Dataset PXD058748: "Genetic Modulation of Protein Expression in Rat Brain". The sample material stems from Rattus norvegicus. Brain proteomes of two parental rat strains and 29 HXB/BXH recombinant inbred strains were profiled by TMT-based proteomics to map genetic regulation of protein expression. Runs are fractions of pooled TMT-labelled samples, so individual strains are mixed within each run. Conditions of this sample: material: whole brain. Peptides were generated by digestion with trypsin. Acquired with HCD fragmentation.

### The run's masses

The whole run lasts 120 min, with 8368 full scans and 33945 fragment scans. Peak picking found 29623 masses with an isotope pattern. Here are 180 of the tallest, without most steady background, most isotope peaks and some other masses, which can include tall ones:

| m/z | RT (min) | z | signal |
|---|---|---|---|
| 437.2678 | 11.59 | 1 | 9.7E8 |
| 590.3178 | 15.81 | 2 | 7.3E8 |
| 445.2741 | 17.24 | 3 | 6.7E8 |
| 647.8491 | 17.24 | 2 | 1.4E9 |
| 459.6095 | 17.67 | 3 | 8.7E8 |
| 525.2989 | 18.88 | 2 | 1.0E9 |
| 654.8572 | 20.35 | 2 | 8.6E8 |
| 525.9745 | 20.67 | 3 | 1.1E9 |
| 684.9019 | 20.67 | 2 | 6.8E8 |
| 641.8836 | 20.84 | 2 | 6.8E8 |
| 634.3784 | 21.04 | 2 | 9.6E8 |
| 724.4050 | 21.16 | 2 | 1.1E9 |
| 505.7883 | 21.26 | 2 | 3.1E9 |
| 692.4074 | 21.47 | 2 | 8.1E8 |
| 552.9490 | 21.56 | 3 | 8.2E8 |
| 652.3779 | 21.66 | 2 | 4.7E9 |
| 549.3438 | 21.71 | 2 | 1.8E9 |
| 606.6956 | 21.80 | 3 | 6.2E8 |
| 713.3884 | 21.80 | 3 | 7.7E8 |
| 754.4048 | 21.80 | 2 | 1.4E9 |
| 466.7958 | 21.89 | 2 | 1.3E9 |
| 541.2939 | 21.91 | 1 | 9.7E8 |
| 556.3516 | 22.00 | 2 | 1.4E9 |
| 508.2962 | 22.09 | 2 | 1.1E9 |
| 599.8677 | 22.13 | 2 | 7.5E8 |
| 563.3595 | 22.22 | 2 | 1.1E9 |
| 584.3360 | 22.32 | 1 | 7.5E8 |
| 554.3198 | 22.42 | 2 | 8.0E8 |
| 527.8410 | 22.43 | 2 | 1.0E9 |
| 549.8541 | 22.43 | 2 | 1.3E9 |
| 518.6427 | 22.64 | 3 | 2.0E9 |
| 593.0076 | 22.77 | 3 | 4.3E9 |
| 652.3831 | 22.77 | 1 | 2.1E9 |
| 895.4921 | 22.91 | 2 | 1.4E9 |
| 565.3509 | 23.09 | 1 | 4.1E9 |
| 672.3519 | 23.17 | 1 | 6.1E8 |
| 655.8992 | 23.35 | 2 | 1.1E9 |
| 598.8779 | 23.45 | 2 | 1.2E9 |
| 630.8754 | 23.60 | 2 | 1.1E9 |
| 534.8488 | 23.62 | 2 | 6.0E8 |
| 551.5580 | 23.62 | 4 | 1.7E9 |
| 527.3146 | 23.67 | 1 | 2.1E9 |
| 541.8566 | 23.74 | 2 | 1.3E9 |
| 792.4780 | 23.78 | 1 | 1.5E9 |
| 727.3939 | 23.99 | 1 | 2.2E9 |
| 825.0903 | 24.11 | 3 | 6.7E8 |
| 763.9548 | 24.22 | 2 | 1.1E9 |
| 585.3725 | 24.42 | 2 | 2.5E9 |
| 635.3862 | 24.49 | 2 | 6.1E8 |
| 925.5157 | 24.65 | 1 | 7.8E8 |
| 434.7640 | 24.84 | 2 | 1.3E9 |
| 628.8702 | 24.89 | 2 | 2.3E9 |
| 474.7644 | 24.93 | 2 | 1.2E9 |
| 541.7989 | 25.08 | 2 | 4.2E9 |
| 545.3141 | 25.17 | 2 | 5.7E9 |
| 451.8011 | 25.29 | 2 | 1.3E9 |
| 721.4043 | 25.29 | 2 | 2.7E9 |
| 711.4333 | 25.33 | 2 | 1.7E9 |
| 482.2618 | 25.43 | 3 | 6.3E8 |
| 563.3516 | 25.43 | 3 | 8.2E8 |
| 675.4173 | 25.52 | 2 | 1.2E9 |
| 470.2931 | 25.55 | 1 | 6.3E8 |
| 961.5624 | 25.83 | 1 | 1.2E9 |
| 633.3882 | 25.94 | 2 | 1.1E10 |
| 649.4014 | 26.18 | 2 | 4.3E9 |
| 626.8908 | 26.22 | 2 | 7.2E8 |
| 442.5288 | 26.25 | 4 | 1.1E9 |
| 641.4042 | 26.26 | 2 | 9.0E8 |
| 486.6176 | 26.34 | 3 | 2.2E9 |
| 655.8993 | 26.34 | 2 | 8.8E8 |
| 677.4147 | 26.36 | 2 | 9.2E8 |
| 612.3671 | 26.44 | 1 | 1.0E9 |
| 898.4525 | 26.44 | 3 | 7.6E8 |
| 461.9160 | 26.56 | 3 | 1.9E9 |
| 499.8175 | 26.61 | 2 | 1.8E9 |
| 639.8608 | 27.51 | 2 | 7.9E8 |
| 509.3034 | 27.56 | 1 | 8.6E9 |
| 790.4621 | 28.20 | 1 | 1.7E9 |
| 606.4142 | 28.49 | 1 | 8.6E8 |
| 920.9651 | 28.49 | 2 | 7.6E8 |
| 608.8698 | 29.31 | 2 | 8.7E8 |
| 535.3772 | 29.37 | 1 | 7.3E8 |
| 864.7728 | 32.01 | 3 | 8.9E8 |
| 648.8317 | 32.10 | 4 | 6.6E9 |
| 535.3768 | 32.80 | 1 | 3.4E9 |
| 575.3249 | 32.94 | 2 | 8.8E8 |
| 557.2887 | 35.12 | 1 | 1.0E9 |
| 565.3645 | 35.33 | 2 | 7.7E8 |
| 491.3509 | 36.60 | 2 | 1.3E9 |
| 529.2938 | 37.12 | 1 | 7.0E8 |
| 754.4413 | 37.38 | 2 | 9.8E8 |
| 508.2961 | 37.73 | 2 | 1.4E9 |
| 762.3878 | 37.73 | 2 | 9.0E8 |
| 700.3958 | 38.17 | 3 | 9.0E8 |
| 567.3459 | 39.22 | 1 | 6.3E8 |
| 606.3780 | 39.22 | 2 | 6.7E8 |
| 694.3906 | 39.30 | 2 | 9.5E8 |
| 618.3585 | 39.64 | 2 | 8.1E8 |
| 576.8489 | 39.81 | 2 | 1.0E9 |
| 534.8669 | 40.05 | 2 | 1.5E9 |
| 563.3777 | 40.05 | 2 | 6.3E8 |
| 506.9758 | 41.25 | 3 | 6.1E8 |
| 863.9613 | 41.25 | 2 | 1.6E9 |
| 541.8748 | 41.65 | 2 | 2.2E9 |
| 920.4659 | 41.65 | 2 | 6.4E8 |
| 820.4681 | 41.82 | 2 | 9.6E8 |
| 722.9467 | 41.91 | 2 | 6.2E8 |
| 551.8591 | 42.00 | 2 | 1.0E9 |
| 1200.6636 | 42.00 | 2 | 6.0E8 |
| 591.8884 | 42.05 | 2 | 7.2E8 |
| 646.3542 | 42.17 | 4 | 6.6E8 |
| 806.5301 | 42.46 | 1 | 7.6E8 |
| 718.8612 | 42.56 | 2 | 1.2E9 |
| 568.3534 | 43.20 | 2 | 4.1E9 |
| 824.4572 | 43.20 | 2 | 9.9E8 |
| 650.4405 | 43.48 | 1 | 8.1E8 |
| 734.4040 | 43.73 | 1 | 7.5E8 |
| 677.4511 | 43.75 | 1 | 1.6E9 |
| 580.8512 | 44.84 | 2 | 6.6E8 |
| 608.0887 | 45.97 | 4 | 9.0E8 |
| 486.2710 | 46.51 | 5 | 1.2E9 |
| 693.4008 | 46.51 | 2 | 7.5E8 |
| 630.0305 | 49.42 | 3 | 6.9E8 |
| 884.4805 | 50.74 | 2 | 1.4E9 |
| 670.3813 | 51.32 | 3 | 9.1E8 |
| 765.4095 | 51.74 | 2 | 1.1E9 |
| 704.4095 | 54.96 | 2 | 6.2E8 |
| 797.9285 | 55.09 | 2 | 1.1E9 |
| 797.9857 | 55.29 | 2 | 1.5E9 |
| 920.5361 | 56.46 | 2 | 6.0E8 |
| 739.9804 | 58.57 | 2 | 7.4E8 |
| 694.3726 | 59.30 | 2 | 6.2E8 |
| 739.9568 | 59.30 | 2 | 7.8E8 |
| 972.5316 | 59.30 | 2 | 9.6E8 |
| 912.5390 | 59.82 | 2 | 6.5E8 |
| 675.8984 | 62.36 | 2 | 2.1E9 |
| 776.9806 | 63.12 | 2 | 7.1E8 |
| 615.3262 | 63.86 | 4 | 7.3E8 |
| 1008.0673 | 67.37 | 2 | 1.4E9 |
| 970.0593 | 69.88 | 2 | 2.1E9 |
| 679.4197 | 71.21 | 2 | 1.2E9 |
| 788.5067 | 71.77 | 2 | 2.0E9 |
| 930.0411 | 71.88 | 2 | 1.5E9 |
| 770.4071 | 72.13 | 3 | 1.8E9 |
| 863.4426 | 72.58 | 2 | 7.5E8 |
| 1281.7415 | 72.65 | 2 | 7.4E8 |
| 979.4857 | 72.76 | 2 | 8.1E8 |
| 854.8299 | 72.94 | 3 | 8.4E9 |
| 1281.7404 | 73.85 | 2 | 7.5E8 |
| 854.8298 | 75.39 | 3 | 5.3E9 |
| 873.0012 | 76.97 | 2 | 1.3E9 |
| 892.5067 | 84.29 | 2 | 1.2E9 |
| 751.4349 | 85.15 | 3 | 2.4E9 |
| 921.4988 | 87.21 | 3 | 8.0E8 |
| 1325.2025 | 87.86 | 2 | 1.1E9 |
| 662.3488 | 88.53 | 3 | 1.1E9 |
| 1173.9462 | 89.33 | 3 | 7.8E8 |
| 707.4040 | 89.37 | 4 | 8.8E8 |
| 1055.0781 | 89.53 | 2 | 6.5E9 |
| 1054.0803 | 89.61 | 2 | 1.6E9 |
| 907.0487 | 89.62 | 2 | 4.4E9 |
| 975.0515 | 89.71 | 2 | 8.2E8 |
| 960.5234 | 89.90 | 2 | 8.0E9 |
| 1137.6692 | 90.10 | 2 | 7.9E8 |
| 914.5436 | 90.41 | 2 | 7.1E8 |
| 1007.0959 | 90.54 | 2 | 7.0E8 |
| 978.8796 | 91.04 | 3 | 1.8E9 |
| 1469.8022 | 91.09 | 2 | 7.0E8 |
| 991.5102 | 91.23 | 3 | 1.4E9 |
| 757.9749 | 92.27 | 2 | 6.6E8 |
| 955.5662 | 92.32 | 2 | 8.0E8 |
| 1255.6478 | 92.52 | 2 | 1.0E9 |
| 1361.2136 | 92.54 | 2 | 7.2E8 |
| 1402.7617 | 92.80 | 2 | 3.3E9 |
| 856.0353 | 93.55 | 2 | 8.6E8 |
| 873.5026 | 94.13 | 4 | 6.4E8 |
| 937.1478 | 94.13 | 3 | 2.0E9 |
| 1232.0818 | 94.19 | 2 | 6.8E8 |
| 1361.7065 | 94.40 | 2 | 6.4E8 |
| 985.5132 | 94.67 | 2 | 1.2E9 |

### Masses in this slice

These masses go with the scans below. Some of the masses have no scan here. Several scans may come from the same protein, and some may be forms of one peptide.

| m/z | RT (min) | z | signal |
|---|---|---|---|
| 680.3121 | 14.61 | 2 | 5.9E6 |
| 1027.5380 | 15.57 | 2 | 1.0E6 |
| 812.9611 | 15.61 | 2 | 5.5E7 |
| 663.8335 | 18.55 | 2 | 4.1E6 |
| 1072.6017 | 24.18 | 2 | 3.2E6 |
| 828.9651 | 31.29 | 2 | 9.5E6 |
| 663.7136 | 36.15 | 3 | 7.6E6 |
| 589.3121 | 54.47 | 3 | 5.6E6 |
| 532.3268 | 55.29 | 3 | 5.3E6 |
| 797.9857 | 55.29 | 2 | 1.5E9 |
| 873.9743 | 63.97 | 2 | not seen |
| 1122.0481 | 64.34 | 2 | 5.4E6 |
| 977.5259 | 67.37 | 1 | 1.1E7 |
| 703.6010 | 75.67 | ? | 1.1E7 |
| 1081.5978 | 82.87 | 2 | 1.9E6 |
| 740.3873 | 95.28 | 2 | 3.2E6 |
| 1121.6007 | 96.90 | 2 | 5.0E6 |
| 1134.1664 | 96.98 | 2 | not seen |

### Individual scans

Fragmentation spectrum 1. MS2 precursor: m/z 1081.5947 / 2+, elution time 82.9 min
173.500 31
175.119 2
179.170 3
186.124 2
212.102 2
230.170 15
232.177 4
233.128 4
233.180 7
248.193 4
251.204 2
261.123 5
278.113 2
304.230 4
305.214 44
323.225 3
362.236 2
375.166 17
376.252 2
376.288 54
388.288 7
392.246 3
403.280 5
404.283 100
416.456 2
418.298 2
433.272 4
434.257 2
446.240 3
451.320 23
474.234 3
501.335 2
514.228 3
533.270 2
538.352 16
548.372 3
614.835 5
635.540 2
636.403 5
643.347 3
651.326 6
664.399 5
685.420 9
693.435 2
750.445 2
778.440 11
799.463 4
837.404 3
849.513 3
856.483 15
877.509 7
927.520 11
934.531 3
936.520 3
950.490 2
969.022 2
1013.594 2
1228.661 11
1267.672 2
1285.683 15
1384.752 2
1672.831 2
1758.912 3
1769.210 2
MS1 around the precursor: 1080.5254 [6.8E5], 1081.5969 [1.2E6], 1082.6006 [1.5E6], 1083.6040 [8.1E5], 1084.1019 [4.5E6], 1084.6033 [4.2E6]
What it could be:
1. (+304.21)-VPYNVGPGFAGNFSK(+304.21) [99%]
Protein: Glutamate carboxypeptidase 2 (Folh1, P70627)
Ions assigned:
* 451.320 = y1
* 538.352 = y2
* 685.420 = y3
* 799.463 = y4
* 856.483 = y5
* 927.520 = y6
* 1228.661 = y9
* 614.835 = y9^2
* 1285.683 = y10
* 643.347 = y10^2
* 1384.752 = y11
* 1758.912 = y14
* 404.283 = b1
* 501.335 = b2
* 664.399 = b3
* 778.440 = b4
* 877.509 = b5
* 934.531 = b6
* 1267.672 = y10-H2O
* 376.288 = a1
* 636.403 = a3
* 750.445 = a4
* 849.513 = a5
* 212.102 = GPG internal
* 233.128 = PY-CO internal
* 261.123 = PY internal
* 278.113 = YN internal
* 375.166 = PYN internal
* 474.234 = PYNV internal
* 305.214 = cleaved tag

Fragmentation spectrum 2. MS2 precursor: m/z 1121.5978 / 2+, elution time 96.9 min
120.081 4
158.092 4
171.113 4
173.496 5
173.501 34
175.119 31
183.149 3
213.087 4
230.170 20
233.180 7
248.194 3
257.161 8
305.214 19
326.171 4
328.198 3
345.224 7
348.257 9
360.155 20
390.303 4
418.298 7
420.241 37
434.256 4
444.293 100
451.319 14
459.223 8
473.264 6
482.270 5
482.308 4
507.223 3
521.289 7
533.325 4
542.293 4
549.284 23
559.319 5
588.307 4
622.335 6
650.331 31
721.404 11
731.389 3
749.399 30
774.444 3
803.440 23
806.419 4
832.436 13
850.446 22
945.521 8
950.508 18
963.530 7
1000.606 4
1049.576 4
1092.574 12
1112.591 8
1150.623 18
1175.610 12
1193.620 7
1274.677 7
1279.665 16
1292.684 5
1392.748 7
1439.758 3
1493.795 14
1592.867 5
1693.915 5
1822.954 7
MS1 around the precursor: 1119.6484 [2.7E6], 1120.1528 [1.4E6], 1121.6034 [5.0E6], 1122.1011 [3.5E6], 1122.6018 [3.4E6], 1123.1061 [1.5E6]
What it could be:
1. (+304.21)-DETVTIETVFPFDVAVR [99%]
Protein: Trafficking protein particle complex subunit 11 (Trappc11, D3ZHI8)
Ions assigned:
* 175.119 = y1
* 345.224 = y3
* 444.293 = y4
* 559.319 = y5
* 803.440 = y7
* 950.508 = y8
* 1049.576 = y9
* 1150.623 = y10
* 1279.665 = y11
* 1392.748 = y12
* 1493.795 = y13
* 1592.867 = y14
* 1693.915 = y15
* 1822.954 = y16
* 420.241 = b1
* 549.284 = b2
* 650.331 = b3
* 749.399 = b4
* 850.446 = b5
* 963.530 = b6
* 1092.574 = b7
* 1193.620 = b8
* 1292.684 = b9
* 1439.758 = b10
* 158.092 = y1-NH3
* 257.161 = y2-NH3
* 328.198 = y3-NH3
* 542.293 = y5-NH3
* 731.389 = b4-H2O
* 832.436 = b5-H2O
* 945.521 = b6-H2O
* 1175.610 = b8-H2O
* 1274.677 = b9-H2O
* 521.289 = a2
* 622.335 = a3
* 721.404 = a4
* 1112.591 = precursor-H2O^2
* 171.113 = VA internal
* 360.155 = PFD internal
* 459.223 = PFDV internal
* 507.223 = FPFD internal
* 120.081 = imm F
* 305.214 = cleaved tag

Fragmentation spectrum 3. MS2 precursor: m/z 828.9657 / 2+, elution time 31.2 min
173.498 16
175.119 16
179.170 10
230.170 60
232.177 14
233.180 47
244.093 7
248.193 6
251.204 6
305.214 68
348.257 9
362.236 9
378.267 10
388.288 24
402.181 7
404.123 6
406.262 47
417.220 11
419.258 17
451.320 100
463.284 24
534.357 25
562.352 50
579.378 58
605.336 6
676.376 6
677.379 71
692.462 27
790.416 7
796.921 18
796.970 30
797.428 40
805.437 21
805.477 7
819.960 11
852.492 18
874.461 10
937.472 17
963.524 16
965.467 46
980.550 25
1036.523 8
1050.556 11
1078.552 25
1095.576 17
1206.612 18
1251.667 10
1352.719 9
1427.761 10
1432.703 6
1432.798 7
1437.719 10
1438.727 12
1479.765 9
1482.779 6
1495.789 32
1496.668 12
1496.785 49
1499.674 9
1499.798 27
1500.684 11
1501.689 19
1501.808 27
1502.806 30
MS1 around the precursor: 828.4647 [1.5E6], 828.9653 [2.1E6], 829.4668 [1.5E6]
What it could be:
1. (+304.21)-TGVDQC(+57.02)IQK(+304.21) [99%]
Protein: Mediator of RNA polymerase II transcription subunit 28 (Med28, P68943)
Ions assigned:
* 451.320 = y1
* 579.378 = y2
* 692.462 = y3
* 852.492 = y4
* 980.550 = y5
* 1095.576 = y6
* 1251.667 = y8
* 406.262 = b1
* 463.284 = b2
* 562.352 = b3
* 677.379 = b4
* 805.437 = b5
* 965.467 = b6
* 1078.552 = b7
* 1206.612 = b8
* 963.524 = y5-NH3
* 378.267 = a1
* 534.357 = a3
* 937.472 = a6
* 1050.556 = a7
* 819.960 = precursor-H2O^2
* 244.093 = DQ internal
* 402.181 = QC(+57.02)I internal
* 404.123 = DQC(+57.02) internal
* 305.214 = cleaved tag

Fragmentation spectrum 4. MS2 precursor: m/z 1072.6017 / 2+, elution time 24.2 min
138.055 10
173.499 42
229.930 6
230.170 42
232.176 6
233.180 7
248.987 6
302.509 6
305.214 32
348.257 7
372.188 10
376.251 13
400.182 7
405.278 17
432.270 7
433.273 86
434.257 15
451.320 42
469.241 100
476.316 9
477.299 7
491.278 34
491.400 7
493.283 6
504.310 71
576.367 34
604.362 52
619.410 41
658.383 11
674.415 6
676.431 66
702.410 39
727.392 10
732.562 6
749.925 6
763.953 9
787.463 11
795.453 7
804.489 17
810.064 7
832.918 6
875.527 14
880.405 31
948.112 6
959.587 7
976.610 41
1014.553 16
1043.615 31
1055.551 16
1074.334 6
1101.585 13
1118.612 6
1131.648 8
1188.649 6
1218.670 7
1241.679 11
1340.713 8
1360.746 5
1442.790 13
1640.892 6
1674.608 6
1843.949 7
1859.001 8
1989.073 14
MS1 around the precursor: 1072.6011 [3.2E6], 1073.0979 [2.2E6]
What it could be:
1. (+304.21)-QAPTPSQSPAAQGPAK(+304.21) [99%]
Protein: Protein piccolo (Pclo, Q9JKS6)
Ions assigned:
* 451.320 = y1
* 619.410 = y3
* 676.431 = y4
* 804.489 = y5
* 875.527 = y6
* 1043.615 = y8
* 1442.790 = y12
* 1640.892 = y14
* 433.273 = b1
* 504.310 = b2
* 702.410 = b4
* 1014.553 = b7
* 1101.585 = b8
* 1340.713 = b11
* 787.463 = y5-NH3
* 1241.679 = y10-NH3
* 405.278 = a1
* 476.316 = a2
* 674.415 = a4
* 400.182 = PSQS internal
* 305.214 = cleaved tag

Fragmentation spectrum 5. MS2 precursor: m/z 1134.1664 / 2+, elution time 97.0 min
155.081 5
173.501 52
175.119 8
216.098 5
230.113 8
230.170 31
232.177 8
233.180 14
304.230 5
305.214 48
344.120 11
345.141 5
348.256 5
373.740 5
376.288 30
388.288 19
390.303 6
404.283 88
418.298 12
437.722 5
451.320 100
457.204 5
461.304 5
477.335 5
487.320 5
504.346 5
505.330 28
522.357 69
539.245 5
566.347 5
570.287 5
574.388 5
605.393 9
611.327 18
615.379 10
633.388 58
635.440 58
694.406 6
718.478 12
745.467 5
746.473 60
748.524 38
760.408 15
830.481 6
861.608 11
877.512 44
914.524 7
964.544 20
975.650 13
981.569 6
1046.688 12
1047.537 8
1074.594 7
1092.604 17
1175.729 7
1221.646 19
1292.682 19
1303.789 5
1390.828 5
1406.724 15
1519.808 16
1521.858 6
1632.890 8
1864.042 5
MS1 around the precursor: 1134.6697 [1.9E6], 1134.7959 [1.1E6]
What it could be:
1. (+304.21)-VTQLMSQEANLLLAK(+304.21) [99%]
Protein: Kinesin-like protein KIF21B (Kif21b, F1M5N7)
Ions assigned:
* 451.320 = y1
* 522.357 = y2
* 635.440 = y3
* 748.524 = y4
* 861.608 = y5
* 975.650 = y6
* 1046.688 = y7
* 1175.729 = y8
* 1303.789 = y9
* 1390.828 = y10
* 1521.858 = y11
* 1864.042 = y14
* 404.283 = b1
* 505.330 = b2
* 633.388 = b3
* 746.473 = b4
* 877.512 = b5
* 964.544 = b6
* 1092.604 = b7
* 1221.646 = b8
* 1292.682 = b9
* 1406.724 = b10
* 1519.808 = b11
* 1632.890 = b12
* 504.346 = y2-H2O
* 487.320 = b2-H2O
* 615.379 = b3-H2O
* 1074.594 = b7-H2O
* 376.288 = a1
* 477.335 = a2
* 605.393 = a3
* 718.478 = a4
* 216.098 = SQ internal
* 230.113 = TQ internal
* 345.141 = SQE internal
* 305.214 = cleaved tag

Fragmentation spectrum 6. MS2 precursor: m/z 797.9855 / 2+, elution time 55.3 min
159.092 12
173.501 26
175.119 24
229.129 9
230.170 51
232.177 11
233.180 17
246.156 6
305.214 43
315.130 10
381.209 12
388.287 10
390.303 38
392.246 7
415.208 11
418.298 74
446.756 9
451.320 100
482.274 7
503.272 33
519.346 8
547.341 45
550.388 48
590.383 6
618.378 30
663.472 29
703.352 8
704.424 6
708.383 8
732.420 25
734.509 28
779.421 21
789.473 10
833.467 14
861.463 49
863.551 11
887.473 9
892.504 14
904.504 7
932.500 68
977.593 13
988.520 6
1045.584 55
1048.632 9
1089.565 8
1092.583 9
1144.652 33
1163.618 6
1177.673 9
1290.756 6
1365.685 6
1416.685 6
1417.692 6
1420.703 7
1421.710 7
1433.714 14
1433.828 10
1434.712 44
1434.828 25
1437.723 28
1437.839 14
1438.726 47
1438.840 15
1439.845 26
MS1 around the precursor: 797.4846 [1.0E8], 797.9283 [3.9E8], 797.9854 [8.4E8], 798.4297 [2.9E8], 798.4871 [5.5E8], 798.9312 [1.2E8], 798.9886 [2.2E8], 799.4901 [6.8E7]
What it could be:
1. (+304.21)-IEANEALVK(+304.21) [99%]
Protein: ATP synthase F(1) complex subunit delta, mitochondrial (Atp5f1d, P35434)
Ions assigned:
* 451.320 = y1
* 550.388 = y2
* 663.472 = y3
* 734.509 = y4
* 863.551 = y5
* 977.593 = y6
* 1048.632 = y7
* 1177.673 = y8
* 418.298 = b1
* 547.341 = b2
* 618.378 = b3
* 732.420 = b4
* 861.463 = b5
* 932.500 = b6
* 1045.584 = b7
* 1144.652 = b8
* 390.303 = a1
* 519.346 = a2
* 590.383 = a3
* 704.424 = a4
* 833.467 = a5
* 904.504 = a6
* 789.473 = precursor-NH3^2
* 315.130 = EAN internal
* 305.214 = cleaved tag

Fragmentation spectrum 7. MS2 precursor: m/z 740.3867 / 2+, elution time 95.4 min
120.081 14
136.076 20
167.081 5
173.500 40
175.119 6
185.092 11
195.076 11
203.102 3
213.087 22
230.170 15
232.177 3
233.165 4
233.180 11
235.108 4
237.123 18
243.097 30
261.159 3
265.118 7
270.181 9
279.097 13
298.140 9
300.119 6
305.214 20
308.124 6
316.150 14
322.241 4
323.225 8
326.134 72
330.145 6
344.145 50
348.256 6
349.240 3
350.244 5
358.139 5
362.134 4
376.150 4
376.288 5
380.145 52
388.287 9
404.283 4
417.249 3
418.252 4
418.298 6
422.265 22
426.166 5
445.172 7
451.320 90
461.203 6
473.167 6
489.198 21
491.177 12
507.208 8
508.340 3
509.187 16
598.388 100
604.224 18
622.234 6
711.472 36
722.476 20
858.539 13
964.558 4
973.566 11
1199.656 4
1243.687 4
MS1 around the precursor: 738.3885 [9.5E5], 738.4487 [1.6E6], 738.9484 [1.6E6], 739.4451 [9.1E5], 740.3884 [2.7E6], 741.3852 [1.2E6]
What it could be:
1. (+42.01)-AETYDFLFK(+304.21) [99%]
Protein: Ras-related protein Rab-4B (Rab4b, P51146)
Ions assigned:
* 451.320 = y1
* 598.388 = y2
* 711.472 = y3
* 858.539 = y4
* 973.566 = y5
* 243.097 = b2
* 344.145 = b3
* 507.208 = b4
* 622.234 = b5
* 326.134 = b3-H2O
* 489.198 = b4-H2O
* 604.224 = b5-H2O
* 316.150 = a3
* 233.165 = FL-CO internal
* 237.123 = TY-CO internal
* 261.159 = FL internal
* 265.118 = TY internal
* 279.097 = YD internal
* 362.134 = TYD-H2O internal
* 380.145 = TYD internal
* 426.166 = YDF internal
* 509.187 = ETYD internal
* 120.081 = imm F
* 136.076 = imm Y
* 305.214 = cleaved tag

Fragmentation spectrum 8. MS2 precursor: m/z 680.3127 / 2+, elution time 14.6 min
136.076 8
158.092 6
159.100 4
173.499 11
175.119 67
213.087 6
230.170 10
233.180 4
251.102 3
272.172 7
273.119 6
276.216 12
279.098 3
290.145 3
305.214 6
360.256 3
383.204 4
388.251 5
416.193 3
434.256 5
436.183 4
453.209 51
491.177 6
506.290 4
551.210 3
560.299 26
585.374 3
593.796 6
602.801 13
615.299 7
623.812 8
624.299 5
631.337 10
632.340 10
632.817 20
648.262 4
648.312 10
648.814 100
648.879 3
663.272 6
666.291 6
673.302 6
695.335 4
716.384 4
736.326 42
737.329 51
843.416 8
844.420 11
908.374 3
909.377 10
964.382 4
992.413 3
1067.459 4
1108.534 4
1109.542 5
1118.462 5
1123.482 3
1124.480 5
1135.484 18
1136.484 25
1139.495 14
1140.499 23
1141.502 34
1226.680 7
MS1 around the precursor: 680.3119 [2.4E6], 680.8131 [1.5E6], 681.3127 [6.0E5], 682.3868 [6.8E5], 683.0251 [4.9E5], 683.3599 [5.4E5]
What it could be:
1. (+304.21)-M(+15.99)GDAPDYDR [99%]
Protein: Glutathione S-transferase Mu 1 (Gstm1, P04905) (or a close relative)
Ions assigned:
* 175.119 = y1
* 290.145 = y2
* 453.209 = y3
* 736.326 = y6
* 908.374 = y8
* 624.299 = b3
* 695.335 = b4
* 158.092 = y1-NH3
* 273.119 = y2-NH3
* 436.183 = y3-NH3
* 551.210 = y4-NH3
* 648.262 = y5-NH3
* 560.299 = b3-CH4SO
* 631.337 = b4-CH4SO
* 843.416 = b6-CH4SO
* 648.312 = precursor-CH4SO^2
* 491.177 = PDYD internal
* 136.076 = imm Y
* 305.214 = cleaved tag

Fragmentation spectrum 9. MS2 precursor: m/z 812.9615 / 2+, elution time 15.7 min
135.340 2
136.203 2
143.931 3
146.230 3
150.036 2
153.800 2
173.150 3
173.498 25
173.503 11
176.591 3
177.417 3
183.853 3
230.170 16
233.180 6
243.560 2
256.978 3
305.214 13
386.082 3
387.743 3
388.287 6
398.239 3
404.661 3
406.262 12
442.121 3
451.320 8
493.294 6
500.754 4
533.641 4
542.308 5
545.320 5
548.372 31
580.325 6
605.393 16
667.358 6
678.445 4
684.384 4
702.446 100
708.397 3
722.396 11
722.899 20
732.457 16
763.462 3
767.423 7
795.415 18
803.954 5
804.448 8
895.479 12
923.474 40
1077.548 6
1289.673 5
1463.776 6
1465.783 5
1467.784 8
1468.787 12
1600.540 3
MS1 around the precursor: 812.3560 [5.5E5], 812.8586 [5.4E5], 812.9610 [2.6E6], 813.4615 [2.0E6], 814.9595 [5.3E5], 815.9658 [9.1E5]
What it could be:
1. (+304.21)-TSSSQQPGPK(+304.21) [99%]
Protein: Protein piccolo (Pclo, Q9JKS6)
Ions assigned:
* 451.320 = y1
* 548.372 = y2
* 605.393 = y3
* 702.446 = y4
* 406.262 = b1
* 493.294 = b2
* 580.325 = b3
* 667.358 = b4
* 795.415 = b5
* 923.474 = b6
* 1077.548 = b8
* 767.423 = a5
* 895.479 = a6
* 803.954 = precursor-H2O^2
* 804.448 = precursor-NH3^2
* 305.214 = cleaved tag

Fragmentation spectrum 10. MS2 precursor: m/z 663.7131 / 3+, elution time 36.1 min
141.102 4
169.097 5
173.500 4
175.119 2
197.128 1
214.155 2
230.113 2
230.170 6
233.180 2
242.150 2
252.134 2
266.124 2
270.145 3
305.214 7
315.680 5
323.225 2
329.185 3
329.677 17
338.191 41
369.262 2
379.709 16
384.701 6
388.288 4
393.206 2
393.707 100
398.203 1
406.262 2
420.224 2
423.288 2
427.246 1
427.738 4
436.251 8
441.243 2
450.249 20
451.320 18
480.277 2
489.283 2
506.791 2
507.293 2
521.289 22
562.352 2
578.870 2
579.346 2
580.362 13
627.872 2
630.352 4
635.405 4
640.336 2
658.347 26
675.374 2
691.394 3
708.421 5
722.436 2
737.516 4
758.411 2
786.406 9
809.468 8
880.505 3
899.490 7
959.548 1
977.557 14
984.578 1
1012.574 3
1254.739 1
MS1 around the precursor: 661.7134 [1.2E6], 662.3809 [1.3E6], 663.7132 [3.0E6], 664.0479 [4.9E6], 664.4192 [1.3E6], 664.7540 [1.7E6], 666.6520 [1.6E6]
What it could be:
1. (+304.21)-TDHQLLPATQEK(+304.21) [99%]
Protein: threonine--tRNA ligase (Tars3, A0A8I6AAW1)
Ions assigned:
* 451.320 = y1
* 580.362 = y2
* 708.421 = y3
* 809.468 = y4
* 880.505 = y5
* 977.557 = y6
* 489.283 = y6^2
* 406.262 = b1
* 521.289 = b2
* 658.347 = b3
* 329.677 = b3^2
* 786.406 = b4
* 393.707 = b4^2
* 899.490 = b5
* 450.249 = b5^2
* 1012.574 = b6
* 506.791 = b6^2
* 562.352 = y2-H2O
* 691.394 = y3-NH3
* 959.548 = y6-H2O
* 480.277 = y6-H2O^2
* 640.336 = b3-H2O
* 384.701 = b4-H2O^2
* 441.243 = b5-H2O^2
* 630.352 = a3
* 758.411 = a4
* 984.578 = a6
* 141.102 = PA-CO internal
* 169.097 = PA internal
* 214.155 = QL-CO internal
* 230.113 = TQ internal
* 242.150 = QL internal
* 252.134 = PAT-H2O internal
* 266.124 = HQ internal
* 270.145 = PAT internal
* 398.203 = PATQ internal
* 305.214 = cleaved tag
* 507.293 = b6^2+i

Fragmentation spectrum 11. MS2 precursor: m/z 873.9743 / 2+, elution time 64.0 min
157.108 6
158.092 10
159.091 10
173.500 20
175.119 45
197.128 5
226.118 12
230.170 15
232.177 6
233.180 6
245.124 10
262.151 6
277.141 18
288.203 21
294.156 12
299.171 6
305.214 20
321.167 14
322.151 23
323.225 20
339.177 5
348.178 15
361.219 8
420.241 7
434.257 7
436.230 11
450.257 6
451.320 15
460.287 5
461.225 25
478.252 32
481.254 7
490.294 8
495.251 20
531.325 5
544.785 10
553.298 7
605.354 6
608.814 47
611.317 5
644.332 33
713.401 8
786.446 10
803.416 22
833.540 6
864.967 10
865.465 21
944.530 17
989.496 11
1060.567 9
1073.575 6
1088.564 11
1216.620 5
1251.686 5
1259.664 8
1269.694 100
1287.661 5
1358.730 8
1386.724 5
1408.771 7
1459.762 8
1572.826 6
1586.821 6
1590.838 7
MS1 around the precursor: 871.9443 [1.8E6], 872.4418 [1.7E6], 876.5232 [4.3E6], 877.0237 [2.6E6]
What it could be:
1. (+42.01)-AAHRPVEWVQAVVSR [99%]
Protein: Neurofibromin (Nf1, P97526)
Ions assigned:
* 175.119 = y1
* 262.151 = y2
* 361.219 = y3
* 460.287 = y4
* 531.325 = y5
* 944.530 = y8
* 1073.575 = y9
* 1269.694 = y11
* 713.401 = y12^2
* 322.151 = b3
* 478.252 = b4
* 803.416 = b7
* 989.496 = b8
* 495.251 = b8^2
* 1088.564 = b9
* 544.785 = b9^2
* 1216.620 = b10
* 608.814 = b10^2
* 1287.661 = b11
* 644.332 = b11^2
* 1386.724 = b12
* 1572.826 = b14
* 157.108 = y1-H2O
* 158.092 = y1-NH3
* 245.124 = y2-NH3
* 1251.686 = y11-H2O
* 1408.771 = y12-NH3
* 461.225 = b4-NH3
* 294.156 = a3
* 450.257 = a4
* 1060.567 = a9
* 1259.664 = a11
* 1358.730 = a12
* 864.967 = precursor-H2O^2
* 865.465 = precursor-NH3^2
* 197.128 = PV internal
* 299.171 = VQA internal
* 611.317 = PVEWV internal
* 159.091 = imm W

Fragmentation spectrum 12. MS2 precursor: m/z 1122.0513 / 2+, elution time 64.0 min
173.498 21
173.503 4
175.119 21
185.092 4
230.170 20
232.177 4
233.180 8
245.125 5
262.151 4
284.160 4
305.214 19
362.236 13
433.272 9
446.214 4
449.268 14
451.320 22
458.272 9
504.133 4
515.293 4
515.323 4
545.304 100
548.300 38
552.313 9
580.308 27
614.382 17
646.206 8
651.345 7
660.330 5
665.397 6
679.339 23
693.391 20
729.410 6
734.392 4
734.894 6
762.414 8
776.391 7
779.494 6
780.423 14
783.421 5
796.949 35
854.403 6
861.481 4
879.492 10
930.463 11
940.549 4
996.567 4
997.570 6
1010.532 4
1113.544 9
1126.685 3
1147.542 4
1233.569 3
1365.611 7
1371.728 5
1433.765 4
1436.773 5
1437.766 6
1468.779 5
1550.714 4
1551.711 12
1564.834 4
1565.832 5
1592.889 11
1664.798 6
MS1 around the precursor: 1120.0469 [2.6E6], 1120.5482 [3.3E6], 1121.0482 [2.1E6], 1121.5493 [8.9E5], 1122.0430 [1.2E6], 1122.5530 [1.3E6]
What it could be:
1. (+304.21)-GSMISVMSSEGNVDSPVSR [99%]
Protein: Neurofibromin (Nf1, P97526)
Ions assigned:
* 175.119 = y1
* 262.151 = y2
* 458.272 = y4
* 545.304 = y5
* 660.330 = y6
* 930.463 = y9
* 1233.569 = y12
* 1550.714 = y15
* 362.236 = b1
* 449.268 = b2
* 580.308 = b3
* 693.391 = b4
* 780.423 = b5
* 879.492 = b6
* 1010.532 = b7
* 245.125 = y2-NH3
* 762.414 = b5-H2O
* 861.481 = b6-H2O
* 552.313 = a3
* 665.397 = a4
* 1113.544 = precursor-NH3^2
* 185.092 = SP internal
* 284.160 = SPV internal
* 305.214 = cleaved tag

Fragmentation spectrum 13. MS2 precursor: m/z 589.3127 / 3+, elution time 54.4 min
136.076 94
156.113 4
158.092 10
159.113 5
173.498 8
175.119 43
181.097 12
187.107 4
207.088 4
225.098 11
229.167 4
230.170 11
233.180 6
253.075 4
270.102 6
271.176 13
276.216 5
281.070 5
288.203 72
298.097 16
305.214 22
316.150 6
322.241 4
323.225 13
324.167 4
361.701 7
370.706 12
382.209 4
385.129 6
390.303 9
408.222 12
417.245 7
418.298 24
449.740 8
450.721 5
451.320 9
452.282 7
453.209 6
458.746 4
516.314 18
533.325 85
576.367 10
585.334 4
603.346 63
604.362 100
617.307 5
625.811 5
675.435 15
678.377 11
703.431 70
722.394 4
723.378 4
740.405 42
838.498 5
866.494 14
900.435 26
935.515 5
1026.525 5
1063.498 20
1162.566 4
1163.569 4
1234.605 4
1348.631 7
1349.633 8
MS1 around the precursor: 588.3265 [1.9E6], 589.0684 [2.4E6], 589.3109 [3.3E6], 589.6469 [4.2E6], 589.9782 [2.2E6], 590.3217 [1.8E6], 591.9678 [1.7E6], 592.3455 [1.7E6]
What it could be:
1. (+304.21)-IDAVYC(+57.02)HSVELR [99%]
Protein: Neurofibromin (Nf1, P97526)
Ions assigned:
* 175.119 = y1
* 288.203 = y2
* 417.245 = y3
* 516.314 = y4
* 603.346 = y5
* 740.405 = y6
* 370.706 = y6^2
* 900.435 = y7
* 450.721 = y7^2
* 1063.498 = y8
* 1162.566 = y9
* 617.307 = y10^2
* 1348.631 = y11
* 418.298 = b1
* 533.325 = b2
* 604.362 = b3
* 703.431 = b4
* 866.494 = b5
* 1026.525 = b6
* 625.811 = b8^2
* 158.092 = y1-NH3
* 271.176 = y2-NH3
* 585.334 = y5-H2O
* 722.394 = y6-H2O
* 723.378 = y6-NH3
* 361.701 = y6-H2O^2
* 390.303 = a1
* 576.367 = a3
* 675.435 = a4
* 838.498 = a5
* 159.113 = SV-CO internal
* 187.107 = SV internal
* 207.088 = HS-H2O internal
* 225.098 = HS internal
* 270.102 = C(+57.02)H-CO internal
* 298.097 = C(+57.02)H internal
* 316.150 = SVE internal
* 324.167 = HSV internal
* 385.129 = C(+57.02)HS internal
* 453.209 = HSVE internal
* 136.076 = imm Y
* 305.214 = cleaved tag
* 1163.569 = y9+i
* 1349.633 = y11+i

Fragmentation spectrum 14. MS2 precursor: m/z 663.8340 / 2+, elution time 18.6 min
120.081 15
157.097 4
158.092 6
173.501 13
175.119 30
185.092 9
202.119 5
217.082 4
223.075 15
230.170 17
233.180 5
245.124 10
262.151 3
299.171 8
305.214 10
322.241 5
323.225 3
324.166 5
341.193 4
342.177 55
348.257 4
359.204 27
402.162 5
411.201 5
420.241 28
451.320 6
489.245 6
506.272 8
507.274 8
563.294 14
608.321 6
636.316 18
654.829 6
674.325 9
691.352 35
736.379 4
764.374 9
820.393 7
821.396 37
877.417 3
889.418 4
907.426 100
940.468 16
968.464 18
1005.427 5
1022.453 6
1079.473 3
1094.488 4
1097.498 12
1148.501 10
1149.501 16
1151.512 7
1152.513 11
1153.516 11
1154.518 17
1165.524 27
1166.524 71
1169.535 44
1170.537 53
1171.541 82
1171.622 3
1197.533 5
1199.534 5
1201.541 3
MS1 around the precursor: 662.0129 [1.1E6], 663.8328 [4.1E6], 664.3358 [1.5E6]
What it could be:
1. (+304.21)-DSEQGFPSR [99%]
Protein: Protein piccolo (Pclo, Q9JKS6)
Ions assigned:
* 175.119 = y1
* 262.151 = y2
* 359.204 = y3
* 506.272 = y4
* 563.294 = y5
* 691.352 = y6
* 820.393 = y7
* 907.426 = y8
* 420.241 = b1
* 507.274 = b2
* 636.316 = b3
* 764.374 = b4
* 821.396 = b5
* 968.464 = b6
* 158.092 = y1-NH3
* 245.124 = y2-NH3
* 341.193 = y3-H2O
* 342.177 = y3-NH3
* 489.245 = y4-NH3
* 674.325 = y6-NH3
* 889.418 = y8-H2O
* 608.321 = a3
* 736.379 = a4
* 940.468 = a6
* 654.829 = precursor-H2O^2
* 157.097 = PS-CO internal
* 185.092 = PS internal
* 217.082 = SE internal
* 402.162 = SEQG internal
* 120.081 = imm F
* 305.214 = cleaved tag

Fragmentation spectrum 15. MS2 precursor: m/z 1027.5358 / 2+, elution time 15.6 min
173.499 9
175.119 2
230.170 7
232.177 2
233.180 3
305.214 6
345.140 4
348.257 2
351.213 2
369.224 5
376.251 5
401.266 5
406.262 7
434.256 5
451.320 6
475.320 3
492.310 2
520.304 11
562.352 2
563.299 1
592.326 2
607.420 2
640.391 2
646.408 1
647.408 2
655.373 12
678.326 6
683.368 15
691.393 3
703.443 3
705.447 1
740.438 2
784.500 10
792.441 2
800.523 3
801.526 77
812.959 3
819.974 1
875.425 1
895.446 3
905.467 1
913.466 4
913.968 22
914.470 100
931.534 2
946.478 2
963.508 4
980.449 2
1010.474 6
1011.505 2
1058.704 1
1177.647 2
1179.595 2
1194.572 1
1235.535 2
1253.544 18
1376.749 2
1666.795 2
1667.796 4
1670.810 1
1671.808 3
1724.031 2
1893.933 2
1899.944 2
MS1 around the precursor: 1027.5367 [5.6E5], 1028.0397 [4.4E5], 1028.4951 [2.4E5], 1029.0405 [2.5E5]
What it could be:
1. (+304.21)-EEDSSAGTGDPPRK(+304.21) [99%]
Protein: Ubiquitin carboxyl-terminal hydrolase (Usp5, A6ILL7)
Ions assigned:
* 451.320 = y1
* 607.420 = y2
* 801.526 = y4
* 1376.749 = y11
* 434.256 = b1
* 563.299 = b2
* 678.326 = b3
* 980.449 = b7
* 1253.544 = b10
* 784.500 = y4-NH3
* 1235.535 = b10-H2O
* 406.262 = a1
* 351.213 = PPR internal
* 305.214 = cleaved tag

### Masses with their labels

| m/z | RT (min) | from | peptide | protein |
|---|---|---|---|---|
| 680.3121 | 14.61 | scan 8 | (+304.21)-M(+15.99)GDAPDYDR | Gstm1 (or a close relative) |
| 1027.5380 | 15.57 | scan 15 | (+304.21)-EEDSSAGTGDPPRK(+304.21) | Usp5 |
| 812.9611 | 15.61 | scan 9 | (+304.21)-TSSSQQPGPK(+304.21) | Pclo |
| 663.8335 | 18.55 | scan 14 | (+304.21)-DSEQGFPSR | Pclo |
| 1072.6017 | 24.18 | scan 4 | (+304.21)-QAPTPSQSPAAQGPAK(+304.21) | Pclo |
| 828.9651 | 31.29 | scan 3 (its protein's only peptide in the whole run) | (+304.21)-TGVDQC(+57.02)IQK(+304.21) | Med28 (rests on one peptide) |
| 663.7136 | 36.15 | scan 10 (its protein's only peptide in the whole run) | (+304.21)-TDHQLLPATQEK(+304.21) | Tars3 (rests on one peptide) |
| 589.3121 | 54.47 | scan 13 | (+304.21)-IDAVYC(+57.02)HSVELR | Nf1 |
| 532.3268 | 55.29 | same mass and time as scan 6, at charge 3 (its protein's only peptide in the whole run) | (+304.21)-IEANEALVK(+304.21) | Atp5f1d (rests on one peptide) |
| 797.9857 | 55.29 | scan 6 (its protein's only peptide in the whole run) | (+304.21)-IEANEALVK(+304.21) | Atp5f1d (rests on one peptide) |
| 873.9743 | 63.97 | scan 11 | (+42.01)-AAHRPVEWVQAVVSR | Nf1 |
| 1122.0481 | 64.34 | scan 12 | (+304.21)-GSMISVMSSEGNVDSPVSR | Nf1 |
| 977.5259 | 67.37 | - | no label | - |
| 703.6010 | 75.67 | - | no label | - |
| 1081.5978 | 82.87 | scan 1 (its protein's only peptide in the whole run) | (+304.21)-VPYNVGPGFAGNFSK(+304.21) | Folh1 (rests on one peptide) |
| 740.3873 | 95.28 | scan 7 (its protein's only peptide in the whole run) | (+42.01)-AETYDFLFK(+304.21) | Rab4b (rests on one peptide) |
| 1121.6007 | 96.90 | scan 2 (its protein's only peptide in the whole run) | (+304.21)-DETVTIETVFPFDVAVR | Trappc11 (rests on one peptide) |
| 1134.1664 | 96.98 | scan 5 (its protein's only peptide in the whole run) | (+304.21)-VTQLMSQEANLLLAK(+304.21) | Kif21b (rests on one peptide) |

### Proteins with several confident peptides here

- Scans 4, 9 and 14: 3 peptides of Protein piccolo (Pclo, Q9JKS6). These scans cover residues 319-328, 917-932 and 1429-1437 of its 5085 residues.
- Scans 11, 12 and 13: 3 peptides of Neurofibromin (Nf1, P97526). These scans cover residues 2-16, 429-440 and 877-895 of its 2820 residues.